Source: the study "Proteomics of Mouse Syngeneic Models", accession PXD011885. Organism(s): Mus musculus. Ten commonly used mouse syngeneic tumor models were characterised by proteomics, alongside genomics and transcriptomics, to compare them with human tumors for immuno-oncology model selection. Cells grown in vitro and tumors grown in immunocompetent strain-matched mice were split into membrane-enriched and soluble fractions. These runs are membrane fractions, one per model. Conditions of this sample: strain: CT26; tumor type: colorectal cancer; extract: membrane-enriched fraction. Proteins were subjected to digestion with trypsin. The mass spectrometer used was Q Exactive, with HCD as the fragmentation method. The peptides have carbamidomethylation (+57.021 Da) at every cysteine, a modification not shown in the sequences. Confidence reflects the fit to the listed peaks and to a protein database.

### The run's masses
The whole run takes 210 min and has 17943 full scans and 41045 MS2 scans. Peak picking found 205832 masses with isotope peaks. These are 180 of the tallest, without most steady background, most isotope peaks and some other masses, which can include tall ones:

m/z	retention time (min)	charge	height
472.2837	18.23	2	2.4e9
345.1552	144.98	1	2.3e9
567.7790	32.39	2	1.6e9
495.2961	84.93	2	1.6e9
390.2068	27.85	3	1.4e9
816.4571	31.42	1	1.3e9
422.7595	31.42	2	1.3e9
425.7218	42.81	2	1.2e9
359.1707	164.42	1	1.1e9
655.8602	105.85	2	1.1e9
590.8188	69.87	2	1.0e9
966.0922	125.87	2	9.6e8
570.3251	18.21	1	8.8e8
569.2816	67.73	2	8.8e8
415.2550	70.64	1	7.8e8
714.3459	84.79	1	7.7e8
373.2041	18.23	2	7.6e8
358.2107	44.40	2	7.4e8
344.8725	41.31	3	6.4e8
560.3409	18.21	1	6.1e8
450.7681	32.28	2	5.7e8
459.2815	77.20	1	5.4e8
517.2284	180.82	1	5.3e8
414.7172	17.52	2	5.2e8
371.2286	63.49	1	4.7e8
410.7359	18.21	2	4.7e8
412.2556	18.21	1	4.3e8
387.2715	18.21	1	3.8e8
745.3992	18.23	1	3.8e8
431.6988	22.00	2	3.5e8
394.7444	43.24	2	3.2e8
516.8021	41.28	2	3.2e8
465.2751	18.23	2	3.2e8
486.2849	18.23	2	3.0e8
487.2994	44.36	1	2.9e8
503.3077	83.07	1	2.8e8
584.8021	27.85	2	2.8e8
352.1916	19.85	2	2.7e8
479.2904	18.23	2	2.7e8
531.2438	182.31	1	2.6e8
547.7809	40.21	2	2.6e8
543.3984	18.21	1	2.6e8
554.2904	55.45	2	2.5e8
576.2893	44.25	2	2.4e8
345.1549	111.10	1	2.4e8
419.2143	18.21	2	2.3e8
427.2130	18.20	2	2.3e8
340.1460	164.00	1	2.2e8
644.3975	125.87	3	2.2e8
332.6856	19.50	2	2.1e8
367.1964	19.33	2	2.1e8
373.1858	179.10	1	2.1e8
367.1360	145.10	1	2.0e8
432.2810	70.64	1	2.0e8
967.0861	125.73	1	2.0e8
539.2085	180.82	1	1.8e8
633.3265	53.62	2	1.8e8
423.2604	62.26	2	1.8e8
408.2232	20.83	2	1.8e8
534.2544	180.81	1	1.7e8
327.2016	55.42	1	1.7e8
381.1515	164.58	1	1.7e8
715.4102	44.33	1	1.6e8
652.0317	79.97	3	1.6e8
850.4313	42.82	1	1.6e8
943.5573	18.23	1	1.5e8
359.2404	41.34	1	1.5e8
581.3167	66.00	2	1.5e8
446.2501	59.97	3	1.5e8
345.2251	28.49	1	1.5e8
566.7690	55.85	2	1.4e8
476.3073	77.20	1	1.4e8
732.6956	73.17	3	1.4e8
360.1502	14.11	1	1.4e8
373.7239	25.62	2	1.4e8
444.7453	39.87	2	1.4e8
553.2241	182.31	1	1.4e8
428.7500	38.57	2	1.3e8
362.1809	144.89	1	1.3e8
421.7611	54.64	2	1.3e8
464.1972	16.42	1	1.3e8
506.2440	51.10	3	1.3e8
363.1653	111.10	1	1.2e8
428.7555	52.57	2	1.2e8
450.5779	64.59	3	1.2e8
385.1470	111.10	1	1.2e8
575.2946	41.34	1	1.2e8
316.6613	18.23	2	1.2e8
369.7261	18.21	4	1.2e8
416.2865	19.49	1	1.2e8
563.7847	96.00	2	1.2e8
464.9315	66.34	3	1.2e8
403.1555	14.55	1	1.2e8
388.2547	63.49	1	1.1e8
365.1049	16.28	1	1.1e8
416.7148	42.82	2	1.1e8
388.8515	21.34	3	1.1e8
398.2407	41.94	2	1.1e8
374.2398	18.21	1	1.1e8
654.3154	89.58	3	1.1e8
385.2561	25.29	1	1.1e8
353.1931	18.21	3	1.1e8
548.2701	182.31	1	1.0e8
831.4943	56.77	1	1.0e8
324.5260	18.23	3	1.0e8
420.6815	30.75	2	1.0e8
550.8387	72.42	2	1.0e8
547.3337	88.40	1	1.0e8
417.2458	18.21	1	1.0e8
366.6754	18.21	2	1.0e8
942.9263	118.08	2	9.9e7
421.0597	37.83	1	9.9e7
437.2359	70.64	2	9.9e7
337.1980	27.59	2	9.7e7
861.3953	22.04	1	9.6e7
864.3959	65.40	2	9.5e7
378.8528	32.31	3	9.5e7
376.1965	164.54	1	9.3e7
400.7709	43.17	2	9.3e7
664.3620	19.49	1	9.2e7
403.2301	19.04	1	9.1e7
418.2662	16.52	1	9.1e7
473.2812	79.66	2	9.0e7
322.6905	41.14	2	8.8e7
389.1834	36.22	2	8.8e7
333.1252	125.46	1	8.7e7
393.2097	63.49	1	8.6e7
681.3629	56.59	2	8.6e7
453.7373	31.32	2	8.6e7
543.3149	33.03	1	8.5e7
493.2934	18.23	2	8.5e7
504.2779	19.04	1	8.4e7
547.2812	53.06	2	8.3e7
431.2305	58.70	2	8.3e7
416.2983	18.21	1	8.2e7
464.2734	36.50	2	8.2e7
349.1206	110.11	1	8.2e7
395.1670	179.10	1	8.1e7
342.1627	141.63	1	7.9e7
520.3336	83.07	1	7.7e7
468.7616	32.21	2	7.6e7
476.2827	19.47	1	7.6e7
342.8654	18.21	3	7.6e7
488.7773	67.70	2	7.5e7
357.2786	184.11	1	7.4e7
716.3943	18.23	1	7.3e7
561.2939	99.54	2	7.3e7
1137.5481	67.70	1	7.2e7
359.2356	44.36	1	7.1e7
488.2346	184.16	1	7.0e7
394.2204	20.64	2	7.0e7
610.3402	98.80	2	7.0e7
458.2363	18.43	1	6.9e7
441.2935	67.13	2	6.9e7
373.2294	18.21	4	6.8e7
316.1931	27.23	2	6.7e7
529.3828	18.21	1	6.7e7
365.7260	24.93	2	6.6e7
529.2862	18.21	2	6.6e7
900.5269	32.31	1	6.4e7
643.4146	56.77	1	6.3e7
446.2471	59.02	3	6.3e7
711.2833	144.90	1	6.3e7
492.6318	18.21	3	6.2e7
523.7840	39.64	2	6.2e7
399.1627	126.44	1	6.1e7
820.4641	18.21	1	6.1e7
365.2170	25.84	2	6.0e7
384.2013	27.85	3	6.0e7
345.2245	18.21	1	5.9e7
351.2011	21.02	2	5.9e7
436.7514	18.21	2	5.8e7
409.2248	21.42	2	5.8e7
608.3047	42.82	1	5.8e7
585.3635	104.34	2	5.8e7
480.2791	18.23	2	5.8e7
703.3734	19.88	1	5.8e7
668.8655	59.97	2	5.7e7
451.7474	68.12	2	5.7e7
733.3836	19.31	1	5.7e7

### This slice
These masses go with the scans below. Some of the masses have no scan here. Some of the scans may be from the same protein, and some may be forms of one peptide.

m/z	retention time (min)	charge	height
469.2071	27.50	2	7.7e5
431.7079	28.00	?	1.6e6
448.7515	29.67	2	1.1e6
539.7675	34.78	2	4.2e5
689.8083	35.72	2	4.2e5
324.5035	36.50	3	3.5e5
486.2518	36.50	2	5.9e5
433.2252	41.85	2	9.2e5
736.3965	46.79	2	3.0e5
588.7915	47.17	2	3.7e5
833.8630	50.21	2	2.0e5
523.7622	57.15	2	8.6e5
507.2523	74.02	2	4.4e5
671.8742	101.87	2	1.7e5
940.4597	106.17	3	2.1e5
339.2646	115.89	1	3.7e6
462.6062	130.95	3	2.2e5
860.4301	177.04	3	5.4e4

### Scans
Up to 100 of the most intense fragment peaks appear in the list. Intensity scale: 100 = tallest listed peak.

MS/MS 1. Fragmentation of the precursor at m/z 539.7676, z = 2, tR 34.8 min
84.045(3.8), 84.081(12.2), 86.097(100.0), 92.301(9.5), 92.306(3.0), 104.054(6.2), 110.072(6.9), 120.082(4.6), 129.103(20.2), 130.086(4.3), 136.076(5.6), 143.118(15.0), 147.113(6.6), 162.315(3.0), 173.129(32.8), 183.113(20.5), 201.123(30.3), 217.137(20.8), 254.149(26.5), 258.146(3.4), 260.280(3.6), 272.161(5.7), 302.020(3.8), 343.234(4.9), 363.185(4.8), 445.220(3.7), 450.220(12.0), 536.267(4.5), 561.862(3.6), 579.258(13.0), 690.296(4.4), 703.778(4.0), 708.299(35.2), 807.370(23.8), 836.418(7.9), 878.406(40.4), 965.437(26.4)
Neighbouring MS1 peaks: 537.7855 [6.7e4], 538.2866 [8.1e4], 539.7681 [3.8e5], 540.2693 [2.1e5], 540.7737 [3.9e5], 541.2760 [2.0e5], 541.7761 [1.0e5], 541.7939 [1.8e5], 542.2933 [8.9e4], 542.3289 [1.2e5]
Leading candidate: LSAVEESTDK
P(correct): 99%
Protein: Mixed lineage kinase domain-like protein (Mlkl, Q9D2Y4)
Peak annotations: imm. L/I at 86.097, y8 at 878.406, y6 at 708.299, a2 at 173.129, b2 at 201.123, b3-H2O at 254.149, y9 at 965.437, y7 at 807.370, b2-H2O at 183.113, y1-H2O at 129.103, y5 at 579.258, imm. K-NH3 at 84.081, y4 at 450.220, y1 at 147.113, b3 at 272.161, y3 at 363.185, y6-H2O at 690.296, y1-NH3 at 130.086, imm. E-H2O at 84.045, internal-SAV at 258.146

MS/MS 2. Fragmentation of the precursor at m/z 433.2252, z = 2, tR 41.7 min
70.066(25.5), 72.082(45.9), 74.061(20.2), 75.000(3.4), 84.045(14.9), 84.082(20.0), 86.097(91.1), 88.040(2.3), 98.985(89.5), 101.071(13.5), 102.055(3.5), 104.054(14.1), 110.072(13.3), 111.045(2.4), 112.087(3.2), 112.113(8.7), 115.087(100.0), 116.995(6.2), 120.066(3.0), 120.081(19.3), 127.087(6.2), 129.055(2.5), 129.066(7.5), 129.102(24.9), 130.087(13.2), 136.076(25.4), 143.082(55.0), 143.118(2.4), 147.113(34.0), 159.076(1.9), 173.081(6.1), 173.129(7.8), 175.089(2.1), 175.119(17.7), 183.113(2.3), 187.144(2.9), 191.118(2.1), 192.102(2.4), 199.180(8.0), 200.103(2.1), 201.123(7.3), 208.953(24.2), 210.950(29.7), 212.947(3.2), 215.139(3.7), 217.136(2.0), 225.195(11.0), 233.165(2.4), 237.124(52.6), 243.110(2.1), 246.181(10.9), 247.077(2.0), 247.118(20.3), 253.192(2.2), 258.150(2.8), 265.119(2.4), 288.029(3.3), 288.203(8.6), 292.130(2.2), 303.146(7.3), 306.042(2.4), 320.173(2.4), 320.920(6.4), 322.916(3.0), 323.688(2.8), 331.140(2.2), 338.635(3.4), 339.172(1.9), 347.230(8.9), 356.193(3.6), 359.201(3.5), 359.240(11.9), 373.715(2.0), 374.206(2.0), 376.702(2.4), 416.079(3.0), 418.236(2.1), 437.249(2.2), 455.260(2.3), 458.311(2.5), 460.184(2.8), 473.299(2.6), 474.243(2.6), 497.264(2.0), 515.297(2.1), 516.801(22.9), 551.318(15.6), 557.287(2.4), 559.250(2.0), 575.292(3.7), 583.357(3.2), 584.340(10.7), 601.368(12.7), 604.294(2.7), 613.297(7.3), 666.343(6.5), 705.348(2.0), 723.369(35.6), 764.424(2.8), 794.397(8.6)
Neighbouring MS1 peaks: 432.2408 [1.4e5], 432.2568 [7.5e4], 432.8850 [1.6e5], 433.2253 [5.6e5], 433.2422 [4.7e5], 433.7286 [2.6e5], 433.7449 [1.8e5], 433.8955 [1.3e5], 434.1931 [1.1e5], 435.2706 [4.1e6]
Leading candidate: AAGDGFTVK
P(correct): 99%
Protein: ATPase family AAA domain-containing protein 2 (Atad2, G3X963)
Peak annotations: a2 at 115.087, b2 at 143.082, imm. V at 72.082, y7 at 723.369, y1 at 147.113, y1-H2O at 129.102, imm. T at 74.061, imm. K-NH3 at 84.082, imm. F at 120.081, y5 at 551.318, y1-NH3 at 130.087, y2 at 246.181, y3 at 347.230, y8 at 794.397, y6 at 666.343, imm. D at 88.040, b3 at 200.103

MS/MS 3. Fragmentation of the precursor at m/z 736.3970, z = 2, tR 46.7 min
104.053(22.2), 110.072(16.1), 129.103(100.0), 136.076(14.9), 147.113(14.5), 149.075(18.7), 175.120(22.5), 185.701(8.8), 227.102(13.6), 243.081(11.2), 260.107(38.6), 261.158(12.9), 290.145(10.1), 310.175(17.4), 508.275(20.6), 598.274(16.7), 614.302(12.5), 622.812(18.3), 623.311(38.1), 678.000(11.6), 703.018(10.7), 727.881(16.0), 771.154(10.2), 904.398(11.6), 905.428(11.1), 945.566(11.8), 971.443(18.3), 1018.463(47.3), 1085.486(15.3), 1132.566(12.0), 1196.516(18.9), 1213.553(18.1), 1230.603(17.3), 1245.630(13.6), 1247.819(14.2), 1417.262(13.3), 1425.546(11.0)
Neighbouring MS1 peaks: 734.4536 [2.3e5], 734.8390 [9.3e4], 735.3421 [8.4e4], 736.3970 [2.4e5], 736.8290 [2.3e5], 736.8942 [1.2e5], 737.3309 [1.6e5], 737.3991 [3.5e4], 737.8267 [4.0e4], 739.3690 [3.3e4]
Leading candidate: KLVINGGNGTVEDR
P(correct): 90%
Protein: CD44 antigen (Cd44, P15379)
Peak annotations: y10 at 1018.463, y1 at 175.120, y12 at 1230.603, prec-NH3++ at 727.881, y9 at 904.398, y2 at 290.145
Apparently also in the isolation window: MQQNGYENPTYK, 2+, precursor 736.83. Ions: y1 at 147.113, b2 at 260.107, y2 at 310.175, y4 at 508.275, y8 at 971.443, y9 at 1085.486, y10 at 1213.553

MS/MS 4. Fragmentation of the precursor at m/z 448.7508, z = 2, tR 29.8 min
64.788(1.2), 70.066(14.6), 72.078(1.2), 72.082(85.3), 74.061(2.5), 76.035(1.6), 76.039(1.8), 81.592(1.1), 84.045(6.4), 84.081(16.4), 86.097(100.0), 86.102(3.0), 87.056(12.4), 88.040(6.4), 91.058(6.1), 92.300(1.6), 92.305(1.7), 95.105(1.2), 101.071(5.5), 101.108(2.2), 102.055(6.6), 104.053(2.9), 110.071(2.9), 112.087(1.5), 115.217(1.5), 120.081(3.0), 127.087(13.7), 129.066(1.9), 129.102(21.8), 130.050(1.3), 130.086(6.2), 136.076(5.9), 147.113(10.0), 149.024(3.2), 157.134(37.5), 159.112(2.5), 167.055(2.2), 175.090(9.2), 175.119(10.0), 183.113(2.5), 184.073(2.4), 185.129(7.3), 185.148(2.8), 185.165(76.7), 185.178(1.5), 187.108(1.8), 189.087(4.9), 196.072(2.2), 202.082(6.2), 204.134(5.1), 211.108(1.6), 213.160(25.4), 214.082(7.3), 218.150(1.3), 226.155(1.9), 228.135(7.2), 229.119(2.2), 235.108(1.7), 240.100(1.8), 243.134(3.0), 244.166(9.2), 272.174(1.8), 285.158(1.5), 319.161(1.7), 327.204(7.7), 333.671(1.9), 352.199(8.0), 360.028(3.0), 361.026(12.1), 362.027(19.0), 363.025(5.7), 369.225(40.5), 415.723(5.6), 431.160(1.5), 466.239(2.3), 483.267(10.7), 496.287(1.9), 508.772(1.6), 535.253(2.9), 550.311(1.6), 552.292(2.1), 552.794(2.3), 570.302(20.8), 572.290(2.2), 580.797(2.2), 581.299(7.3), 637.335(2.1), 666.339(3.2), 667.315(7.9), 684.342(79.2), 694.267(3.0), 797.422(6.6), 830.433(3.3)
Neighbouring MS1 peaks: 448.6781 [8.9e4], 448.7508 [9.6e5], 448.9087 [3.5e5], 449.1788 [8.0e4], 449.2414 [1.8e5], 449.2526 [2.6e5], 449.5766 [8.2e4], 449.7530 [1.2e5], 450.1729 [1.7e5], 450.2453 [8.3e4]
Leading candidate: VLNSNPPR
P(correct): 99%
Protein: Nucleoporin NDC1 (Ndc1, Q8VCB1)
Peak annotations: imm. L/I at 86.097, imm. V at 72.082, y6 at 684.342, a2 at 185.165, y3 at 369.225, b2 at 213.160, y5 at 570.302, imm. P at 70.066, imm. N at 87.056, y4 at 483.267, y1 at 175.119, y3-NH3 at 352.199, y6-NH3 at 667.315, b3 at 327.204, internal-LN at 228.135, y7 at 797.422, internal-NS at 202.082, y6-H2O at 666.339, internal-NS-H2O at 184.073, y4-NH3 at 466.239, y5-H2O at 552.292, y6-H2O++ at 333.671, y2 at 272.174, imm. R-NH3 at 112.087

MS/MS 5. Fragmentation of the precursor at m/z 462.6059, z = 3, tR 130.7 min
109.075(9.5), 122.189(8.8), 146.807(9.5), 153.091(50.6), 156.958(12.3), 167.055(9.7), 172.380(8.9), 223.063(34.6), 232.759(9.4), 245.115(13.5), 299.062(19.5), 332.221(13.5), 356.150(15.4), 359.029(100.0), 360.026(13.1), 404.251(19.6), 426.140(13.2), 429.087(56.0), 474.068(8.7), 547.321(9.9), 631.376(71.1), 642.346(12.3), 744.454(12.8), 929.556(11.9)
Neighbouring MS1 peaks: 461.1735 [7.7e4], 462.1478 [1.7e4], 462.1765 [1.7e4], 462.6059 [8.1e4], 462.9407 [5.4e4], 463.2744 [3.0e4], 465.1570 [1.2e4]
Leading candidate: SALEQLLGAVGSLK
P(correct): 60%
Protein: Transmembrane protein 176B (Tmem176b, Q9R1Q6), if the peptide is right
Peak annotations: y7 at 631.376, y4 at 404.251, y8 at 744.454, b6 at 642.346

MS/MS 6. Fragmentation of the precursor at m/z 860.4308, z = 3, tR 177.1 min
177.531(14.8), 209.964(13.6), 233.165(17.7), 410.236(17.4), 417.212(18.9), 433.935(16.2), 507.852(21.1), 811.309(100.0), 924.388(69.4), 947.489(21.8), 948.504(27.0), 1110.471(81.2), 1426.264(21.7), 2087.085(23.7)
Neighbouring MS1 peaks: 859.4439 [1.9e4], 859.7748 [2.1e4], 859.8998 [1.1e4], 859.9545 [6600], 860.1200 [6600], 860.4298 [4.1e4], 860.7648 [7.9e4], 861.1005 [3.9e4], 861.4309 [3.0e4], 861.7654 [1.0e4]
Leading candidate: LFLEELMAPVVNIWLSEEMCR
P(correct): 60%
Protein: Exportin-5 (Xpo5, Q924C1), if the peptide is right
Peak annotations: y6 at 811.309, y8 at 1110.471, y7 at 924.388, b8 at 947.489, a2 at 233.165

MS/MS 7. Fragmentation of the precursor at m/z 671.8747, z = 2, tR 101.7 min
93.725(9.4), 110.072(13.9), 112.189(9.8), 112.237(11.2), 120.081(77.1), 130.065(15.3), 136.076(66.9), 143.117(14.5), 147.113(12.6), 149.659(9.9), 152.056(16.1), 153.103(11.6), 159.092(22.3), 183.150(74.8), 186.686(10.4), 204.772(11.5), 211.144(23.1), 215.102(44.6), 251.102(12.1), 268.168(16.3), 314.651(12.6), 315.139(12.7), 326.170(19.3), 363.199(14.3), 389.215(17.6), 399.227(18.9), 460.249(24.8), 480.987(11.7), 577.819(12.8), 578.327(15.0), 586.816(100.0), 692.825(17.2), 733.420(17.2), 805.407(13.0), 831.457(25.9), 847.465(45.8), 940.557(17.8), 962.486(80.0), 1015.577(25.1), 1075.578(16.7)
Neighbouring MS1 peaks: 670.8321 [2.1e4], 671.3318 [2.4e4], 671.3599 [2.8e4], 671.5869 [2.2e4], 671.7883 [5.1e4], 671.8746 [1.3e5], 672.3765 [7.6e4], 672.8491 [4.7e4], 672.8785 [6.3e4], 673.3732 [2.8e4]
Leading candidate: GLPLDGGPALSAFK
P(correct): 90%
Protein: E3 ubiquitin-protein ligase RNF213 (Rnf213, E9Q555)
Peak annotations: y12++ at 586.816, y10 at 962.486, imm. F at 120.081, internal-LP-CO at 183.150, y9 at 847.465, internal-LP at 211.144, internal-PLD at 326.170, y7 at 733.420, y11 at 1075.578, b3 at 268.168, a2 at 143.117, y12-H2O++ at 577.819, y1 at 147.113, b2-H2O at 153.103

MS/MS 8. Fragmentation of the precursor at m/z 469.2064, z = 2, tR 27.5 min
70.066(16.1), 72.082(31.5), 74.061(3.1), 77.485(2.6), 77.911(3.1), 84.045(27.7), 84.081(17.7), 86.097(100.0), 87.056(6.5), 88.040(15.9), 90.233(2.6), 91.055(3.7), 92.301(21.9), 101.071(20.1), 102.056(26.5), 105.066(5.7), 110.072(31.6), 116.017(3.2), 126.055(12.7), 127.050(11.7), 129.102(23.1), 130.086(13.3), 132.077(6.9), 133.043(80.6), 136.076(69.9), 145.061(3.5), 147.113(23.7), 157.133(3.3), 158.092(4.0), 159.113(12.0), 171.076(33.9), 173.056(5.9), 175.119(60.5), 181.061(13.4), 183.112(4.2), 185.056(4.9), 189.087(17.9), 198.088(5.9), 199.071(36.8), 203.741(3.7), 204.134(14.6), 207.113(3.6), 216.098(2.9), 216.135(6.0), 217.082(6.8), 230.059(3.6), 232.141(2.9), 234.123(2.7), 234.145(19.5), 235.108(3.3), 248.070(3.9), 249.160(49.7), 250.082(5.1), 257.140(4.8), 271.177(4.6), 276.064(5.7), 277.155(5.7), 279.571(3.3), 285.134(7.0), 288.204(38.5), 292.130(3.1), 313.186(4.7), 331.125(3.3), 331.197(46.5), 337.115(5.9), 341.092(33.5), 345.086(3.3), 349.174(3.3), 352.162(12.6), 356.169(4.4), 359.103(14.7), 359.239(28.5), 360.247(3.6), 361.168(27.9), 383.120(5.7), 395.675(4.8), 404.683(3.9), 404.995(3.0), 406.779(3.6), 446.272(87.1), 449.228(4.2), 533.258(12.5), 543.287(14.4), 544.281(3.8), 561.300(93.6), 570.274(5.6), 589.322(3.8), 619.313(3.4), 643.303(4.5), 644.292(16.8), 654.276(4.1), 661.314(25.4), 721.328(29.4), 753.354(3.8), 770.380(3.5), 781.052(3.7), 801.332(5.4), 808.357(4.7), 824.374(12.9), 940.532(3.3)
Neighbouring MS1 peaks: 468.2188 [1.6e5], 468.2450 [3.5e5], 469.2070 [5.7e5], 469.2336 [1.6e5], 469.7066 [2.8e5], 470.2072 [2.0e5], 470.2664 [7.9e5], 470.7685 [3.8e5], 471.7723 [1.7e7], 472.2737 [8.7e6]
Leading candidate: ESCDSALR
P(correct): 99%
Protein: F-actin-capping protein subunit alpha-1 (Capza1, P47753)
Peak annotations: imm. L/I at 86.097, y5 at 561.300, y4 at 446.272, imm. C(cam) at 133.043, y1 at 175.119, y2 at 288.204, b2-H2O at 199.071, y6 at 721.328, y3 at 359.239, y6++ at 361.168, imm. E-H2O at 84.045, a1 at 102.056, a2 at 189.087, imm. D at 88.040, b3-H2O at 359.103, y5-H2O at 543.287, y6-H2O++ at 352.162, b2 at 217.082, internal-CD at 276.064, y7-H2O++ at 395.675, y7 at 808.357, y2-NH3 at 271.177, y1-NH3 at 158.092, internal-SC at 248.070, y7++ at 404.683, internal-SC-H2O at 230.059
Apparently also in the isolation window: LYQSDPSK, 2+, precursor 469.24. Ions: y1 at 147.113, y2 at 234.145, b2 at 277.155, y3 at 331.197, y5 at 533.258, y6 at 661.314, y7 at 824.374

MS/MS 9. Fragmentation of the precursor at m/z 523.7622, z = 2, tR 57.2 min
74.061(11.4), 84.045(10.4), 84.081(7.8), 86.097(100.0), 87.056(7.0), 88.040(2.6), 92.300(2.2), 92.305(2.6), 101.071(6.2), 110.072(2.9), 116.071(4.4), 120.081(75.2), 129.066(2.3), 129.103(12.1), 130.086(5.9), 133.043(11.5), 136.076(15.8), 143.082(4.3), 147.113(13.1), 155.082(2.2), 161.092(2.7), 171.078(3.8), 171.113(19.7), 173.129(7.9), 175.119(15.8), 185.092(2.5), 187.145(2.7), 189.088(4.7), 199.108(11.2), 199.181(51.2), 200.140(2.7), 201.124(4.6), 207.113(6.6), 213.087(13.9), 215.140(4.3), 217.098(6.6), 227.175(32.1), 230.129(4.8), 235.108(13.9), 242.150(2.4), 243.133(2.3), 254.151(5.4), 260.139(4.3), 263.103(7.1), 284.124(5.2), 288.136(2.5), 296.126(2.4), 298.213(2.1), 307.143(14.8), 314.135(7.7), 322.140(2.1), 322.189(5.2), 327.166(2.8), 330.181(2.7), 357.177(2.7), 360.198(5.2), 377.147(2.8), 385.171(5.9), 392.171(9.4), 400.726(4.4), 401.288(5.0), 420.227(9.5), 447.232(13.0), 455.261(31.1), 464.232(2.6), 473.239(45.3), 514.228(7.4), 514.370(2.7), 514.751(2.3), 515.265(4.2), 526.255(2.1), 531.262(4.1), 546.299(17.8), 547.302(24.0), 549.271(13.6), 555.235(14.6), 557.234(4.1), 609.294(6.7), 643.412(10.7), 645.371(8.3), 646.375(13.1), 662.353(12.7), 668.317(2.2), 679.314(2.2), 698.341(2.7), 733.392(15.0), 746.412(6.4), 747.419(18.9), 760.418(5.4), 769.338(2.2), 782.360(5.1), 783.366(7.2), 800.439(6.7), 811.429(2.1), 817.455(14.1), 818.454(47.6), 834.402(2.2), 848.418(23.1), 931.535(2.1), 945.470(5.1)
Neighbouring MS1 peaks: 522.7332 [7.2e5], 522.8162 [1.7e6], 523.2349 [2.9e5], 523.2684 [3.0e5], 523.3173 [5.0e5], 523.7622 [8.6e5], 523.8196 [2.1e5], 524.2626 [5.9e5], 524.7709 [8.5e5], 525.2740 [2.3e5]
Leading candidate: TPDAIELCK
P(correct): 99%
Protein: Acetyl-coenzyme A transporter 1 (Slc33a1, Q99J27)
Peak annotations: imm. L/I at 86.097, y8++ at 473.239, y7 at 848.418, a2 at 171.113, y6 at 733.392, y2 at 307.143, y4 at 549.271, y1 at 147.113, y5 at 662.353, y1-H2O at 129.103, imm. C(cam) at 133.043, a1 at 74.061, b2 at 199.108, imm. E-H2O at 84.045, y3 at 420.227, imm. K-NH3 at 84.081, b3 at 314.135, y1-NH3 at 130.086, b4 at 385.171, internal-PDA at 284.124, y8 at 945.470, y4-H2O at 531.262, a4 at 357.177, y8-H2O++ at 464.232, imm. D at 88.040, b3-H2O at 296.126
Apparently also in the isolation window: LLATVVSGQR, 2+, precursor 522.31. Ions: y1 at 175.119, b2 at 227.175, b3 at 298.213, y3 at 360.198, y4 at 447.232, y5 at 546.299, y6 at 645.371, y7 at 746.412, y8 at 817.455

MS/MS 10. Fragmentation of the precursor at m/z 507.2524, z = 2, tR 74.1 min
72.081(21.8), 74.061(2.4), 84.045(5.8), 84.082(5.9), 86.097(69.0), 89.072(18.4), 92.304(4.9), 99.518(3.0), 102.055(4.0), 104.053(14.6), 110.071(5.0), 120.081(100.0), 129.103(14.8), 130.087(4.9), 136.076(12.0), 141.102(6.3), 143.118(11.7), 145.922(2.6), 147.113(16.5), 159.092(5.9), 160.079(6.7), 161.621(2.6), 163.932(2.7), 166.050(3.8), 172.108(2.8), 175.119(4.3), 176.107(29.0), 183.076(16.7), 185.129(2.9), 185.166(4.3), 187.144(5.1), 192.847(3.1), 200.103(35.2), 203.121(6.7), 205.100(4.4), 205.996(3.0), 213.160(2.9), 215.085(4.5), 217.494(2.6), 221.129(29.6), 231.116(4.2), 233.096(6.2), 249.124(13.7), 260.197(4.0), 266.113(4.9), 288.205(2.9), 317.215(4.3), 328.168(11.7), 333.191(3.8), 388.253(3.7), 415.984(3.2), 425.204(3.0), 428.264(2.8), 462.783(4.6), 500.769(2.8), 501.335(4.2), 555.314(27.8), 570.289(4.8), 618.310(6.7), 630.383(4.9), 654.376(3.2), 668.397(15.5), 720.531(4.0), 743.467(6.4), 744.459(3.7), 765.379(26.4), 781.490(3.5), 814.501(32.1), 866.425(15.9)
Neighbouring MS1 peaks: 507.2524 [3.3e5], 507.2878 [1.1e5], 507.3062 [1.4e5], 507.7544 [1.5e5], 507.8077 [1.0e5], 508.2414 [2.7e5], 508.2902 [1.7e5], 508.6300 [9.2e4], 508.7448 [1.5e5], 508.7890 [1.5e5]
Leading candidate: FTFNDEIK
P(correct): 99%
Protein: Mixed lineage kinase domain-like protein (Mlkl, Q9D2Y4)
Peak annotations: imm. F at 120.081, imm. L/I at 86.097, a2 at 221.129, y6 at 765.379, y1 at 147.113, y7 at 866.425, y1-H2O at 129.103, b2 at 249.124, y5 at 618.310, imm. K-NH3 at 84.082, imm. E-H2O at 84.045, y1-NH3 at 130.087, b2-H2O at 231.116, imm. E at 102.055, y2 at 260.197, y7-NH3++ at 425.204, imm. T at 74.061

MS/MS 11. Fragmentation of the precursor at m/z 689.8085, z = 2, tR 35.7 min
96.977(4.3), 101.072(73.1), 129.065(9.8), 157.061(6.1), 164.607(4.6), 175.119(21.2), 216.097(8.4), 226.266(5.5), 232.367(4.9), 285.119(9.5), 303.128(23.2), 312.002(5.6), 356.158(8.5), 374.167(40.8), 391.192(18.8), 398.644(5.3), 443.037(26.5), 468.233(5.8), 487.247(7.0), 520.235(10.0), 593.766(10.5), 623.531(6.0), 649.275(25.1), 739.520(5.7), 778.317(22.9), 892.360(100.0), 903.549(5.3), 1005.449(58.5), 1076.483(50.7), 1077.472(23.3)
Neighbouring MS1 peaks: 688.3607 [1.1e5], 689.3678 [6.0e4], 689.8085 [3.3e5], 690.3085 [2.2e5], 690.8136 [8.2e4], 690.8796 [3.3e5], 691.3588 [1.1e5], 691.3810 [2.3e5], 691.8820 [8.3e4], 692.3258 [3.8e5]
Leading candidate: SSQALNEEESER
P(correct): 99%
Protein: Transmembrane protein 176B (Tmem176b, Q9R1Q6)
Peak annotations: y7 at 892.360, imm. Q at 101.072, y8 at 1005.449, y9 at 1076.483, b4 at 374.167, y5 at 649.275, b3 at 303.128, y6 at 778.317, y1 at 175.119, y3 at 391.192, y10-H2O++ at 593.766, y4 at 520.235, b3-H2O at 285.119, b4-H2O at 356.158, internal-SQ at 216.097, b5 at 487.247, b2-H2O at 157.061

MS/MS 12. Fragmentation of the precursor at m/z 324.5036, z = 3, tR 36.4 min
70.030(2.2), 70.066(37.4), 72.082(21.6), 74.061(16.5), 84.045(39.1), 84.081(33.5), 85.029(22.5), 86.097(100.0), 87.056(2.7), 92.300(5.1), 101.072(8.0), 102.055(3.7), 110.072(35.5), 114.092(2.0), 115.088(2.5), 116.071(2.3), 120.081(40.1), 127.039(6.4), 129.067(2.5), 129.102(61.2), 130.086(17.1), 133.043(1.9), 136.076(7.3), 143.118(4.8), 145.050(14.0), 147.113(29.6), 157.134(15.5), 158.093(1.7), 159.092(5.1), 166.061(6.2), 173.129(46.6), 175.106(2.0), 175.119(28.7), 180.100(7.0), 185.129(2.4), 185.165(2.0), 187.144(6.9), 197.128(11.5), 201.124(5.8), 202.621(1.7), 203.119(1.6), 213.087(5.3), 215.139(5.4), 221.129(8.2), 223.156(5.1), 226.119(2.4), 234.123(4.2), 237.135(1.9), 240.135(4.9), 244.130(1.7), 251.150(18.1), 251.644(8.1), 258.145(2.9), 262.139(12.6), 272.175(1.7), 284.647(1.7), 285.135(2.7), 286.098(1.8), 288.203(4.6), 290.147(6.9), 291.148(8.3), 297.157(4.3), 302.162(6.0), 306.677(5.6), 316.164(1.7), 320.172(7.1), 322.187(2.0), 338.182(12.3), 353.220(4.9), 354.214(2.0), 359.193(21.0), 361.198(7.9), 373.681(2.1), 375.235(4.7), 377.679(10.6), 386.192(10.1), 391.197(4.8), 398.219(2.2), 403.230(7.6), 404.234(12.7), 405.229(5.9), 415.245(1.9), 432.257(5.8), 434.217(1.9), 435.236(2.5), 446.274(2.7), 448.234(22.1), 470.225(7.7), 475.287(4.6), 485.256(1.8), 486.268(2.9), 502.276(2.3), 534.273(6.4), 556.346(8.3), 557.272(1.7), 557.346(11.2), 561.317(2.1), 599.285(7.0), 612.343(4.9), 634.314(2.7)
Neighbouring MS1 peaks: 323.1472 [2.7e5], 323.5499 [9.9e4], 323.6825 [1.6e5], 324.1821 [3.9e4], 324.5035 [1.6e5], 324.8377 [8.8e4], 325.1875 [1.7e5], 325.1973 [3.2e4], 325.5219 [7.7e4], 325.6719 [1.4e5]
Leading candidate: SLHFQPDK
P(correct): 99%
Protein: Scavenger receptor class B member 1 (Scarb1, Q61009)
Peak annotations: imm. L/I at 86.097, y1-H2O at 129.102, a2 at 173.129, imm. F at 120.081, imm. Q-NH3 at 84.045, imm. P at 70.066, imm. H at 110.072, imm. K-NH3 at 84.081, y1 at 147.113, y3 at 359.193, internal-LH at 251.150, y1-NH3 at 130.086, y1++ at 74.061, y2 at 262.139, b3 at 338.182, y6-NH3++ at 377.679, y6++ at 386.192, imm. Q at 101.072, y4-NH3 at 470.225, b3-H2O at 320.172, y3++ at 180.100, b2 at 201.124, internal-PD at 213.087, internal-LH-CO at 223.156, b4-H2O++ at 234.123, internal-HF at 285.135, y5 at 634.314, internal-QP at 226.119, internal-LHF at 398.219, y7-NH3++ at 434.217, b4 at 485.256, y4++ at 244.130

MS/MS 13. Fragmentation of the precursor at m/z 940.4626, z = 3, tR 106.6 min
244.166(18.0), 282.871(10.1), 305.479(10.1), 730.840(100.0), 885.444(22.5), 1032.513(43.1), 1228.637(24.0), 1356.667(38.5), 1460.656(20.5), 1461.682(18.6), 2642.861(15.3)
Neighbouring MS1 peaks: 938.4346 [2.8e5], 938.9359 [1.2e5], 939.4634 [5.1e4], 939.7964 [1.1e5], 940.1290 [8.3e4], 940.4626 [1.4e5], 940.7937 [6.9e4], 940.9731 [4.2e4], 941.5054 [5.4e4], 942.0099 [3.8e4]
Leading candidate: IYATEAHVFPVQPPFAEASDECLPK picked at isotope +3
P(correct): 60%
Protein: Nucleoporin NDC1 (Ndc1, Q8VCB1), if the peptide is right
Peak annotations: y13++ at 730.840, b9 at 1032.513, b11 at 1228.637, b8 at 885.444, y2 at 244.166

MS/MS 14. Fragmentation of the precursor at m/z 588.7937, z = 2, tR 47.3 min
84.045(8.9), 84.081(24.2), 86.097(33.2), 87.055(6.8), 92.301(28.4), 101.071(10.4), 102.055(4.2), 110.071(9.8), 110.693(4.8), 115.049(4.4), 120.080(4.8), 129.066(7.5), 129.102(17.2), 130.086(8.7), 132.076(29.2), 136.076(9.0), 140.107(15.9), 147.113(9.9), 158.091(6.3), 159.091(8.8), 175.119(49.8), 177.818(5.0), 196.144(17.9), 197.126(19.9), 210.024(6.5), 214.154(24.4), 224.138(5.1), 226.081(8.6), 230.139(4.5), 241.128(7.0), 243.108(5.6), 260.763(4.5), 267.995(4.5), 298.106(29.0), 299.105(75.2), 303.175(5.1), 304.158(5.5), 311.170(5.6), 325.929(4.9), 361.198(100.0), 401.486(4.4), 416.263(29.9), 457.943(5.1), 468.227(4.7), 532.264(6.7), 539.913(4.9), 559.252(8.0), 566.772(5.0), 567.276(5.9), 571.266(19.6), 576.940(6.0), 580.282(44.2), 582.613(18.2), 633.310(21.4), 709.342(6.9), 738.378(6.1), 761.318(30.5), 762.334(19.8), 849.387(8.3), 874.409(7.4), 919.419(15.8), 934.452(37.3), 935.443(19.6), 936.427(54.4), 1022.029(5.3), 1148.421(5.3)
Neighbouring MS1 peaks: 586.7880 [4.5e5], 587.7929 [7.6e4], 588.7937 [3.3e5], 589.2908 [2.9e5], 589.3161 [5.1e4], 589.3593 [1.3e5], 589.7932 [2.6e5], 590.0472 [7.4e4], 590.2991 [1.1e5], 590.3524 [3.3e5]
Leading candidate: TRWDSDLQR
P(correct): 99%
Protein: GPI-anchor transamidase component PIGT (Pigt, Q8BXQ2)
Peak annotations: y1 at 175.119, prec-NH3++ at 580.282, imm. L/I at 86.097, b6 at 761.318, y3 at 416.263, y7 at 919.419, imm. Q at 101.071, imm. Q-NH3 at 84.045, imm. W at 159.091, b4 at 559.252, b7 at 874.409, b2-NH3 at 241.128, y1-NH3 at 158.091, y2 at 303.175

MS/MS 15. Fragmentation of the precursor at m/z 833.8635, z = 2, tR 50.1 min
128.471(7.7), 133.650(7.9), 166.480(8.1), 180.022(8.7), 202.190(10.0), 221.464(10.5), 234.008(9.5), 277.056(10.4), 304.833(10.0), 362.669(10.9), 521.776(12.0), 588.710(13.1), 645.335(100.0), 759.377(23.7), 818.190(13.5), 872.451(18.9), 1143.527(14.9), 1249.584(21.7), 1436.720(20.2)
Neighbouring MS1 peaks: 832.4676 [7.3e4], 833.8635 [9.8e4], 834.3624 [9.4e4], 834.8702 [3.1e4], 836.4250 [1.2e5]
Leading candidate: MTGESECLNPSAQSR
P(correct): 60%
Protein: STE20-like serine/threonine-protein kinase (Slk, O54988), if the peptide is right
Peak annotations: y6 at 645.335, y7 at 759.377, y8 at 872.451, y10-H2O at 1143.527

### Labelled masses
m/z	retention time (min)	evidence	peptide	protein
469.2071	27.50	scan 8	ESCDSALR	Capza1
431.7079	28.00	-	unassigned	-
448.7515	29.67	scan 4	VLNSNPPR	Ndc1
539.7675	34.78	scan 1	LSAVEESTDK	Mlkl
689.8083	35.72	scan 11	SSQALNEEESER	Tmem176b
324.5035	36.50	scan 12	SLHFQPDK	Scarb1
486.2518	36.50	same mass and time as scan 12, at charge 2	SLHFQPDK	Scarb1
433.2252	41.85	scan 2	AAGDGFTVK	Atad2
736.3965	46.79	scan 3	KLVINGGNGTVEDR	Cd44
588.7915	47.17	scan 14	TRWDSDLQR	Pigt
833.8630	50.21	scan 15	MTGESECLNPSAQSR (uncertain)	Slk, if the peptide is right
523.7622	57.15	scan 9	TPDAIELCK	Slc33a1
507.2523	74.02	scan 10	FTFNDEIK	Mlkl
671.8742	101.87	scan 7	GLPLDGGPALSAFK	Rnf213
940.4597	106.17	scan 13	IYATEAHVFPVQPPFAEASDECLPK picked at isotope +3 (uncertain)	Ndc1, if the peptide is right
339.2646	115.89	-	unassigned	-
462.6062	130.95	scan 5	SALEQLLGAVGSLK (uncertain)	Tmem176b, if the peptide is right
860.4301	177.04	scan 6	LFLEELMAPVVNIWLSEEMCR (uncertain)	Xpo5, if the peptide is right

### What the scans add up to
- Scans 1 and 10: 2 peptides of Mixed lineage kinase domain-like protein (Mlkl, Q9D2Y4). These scans cover residues 234-241 and 461-470 of its 472 residues.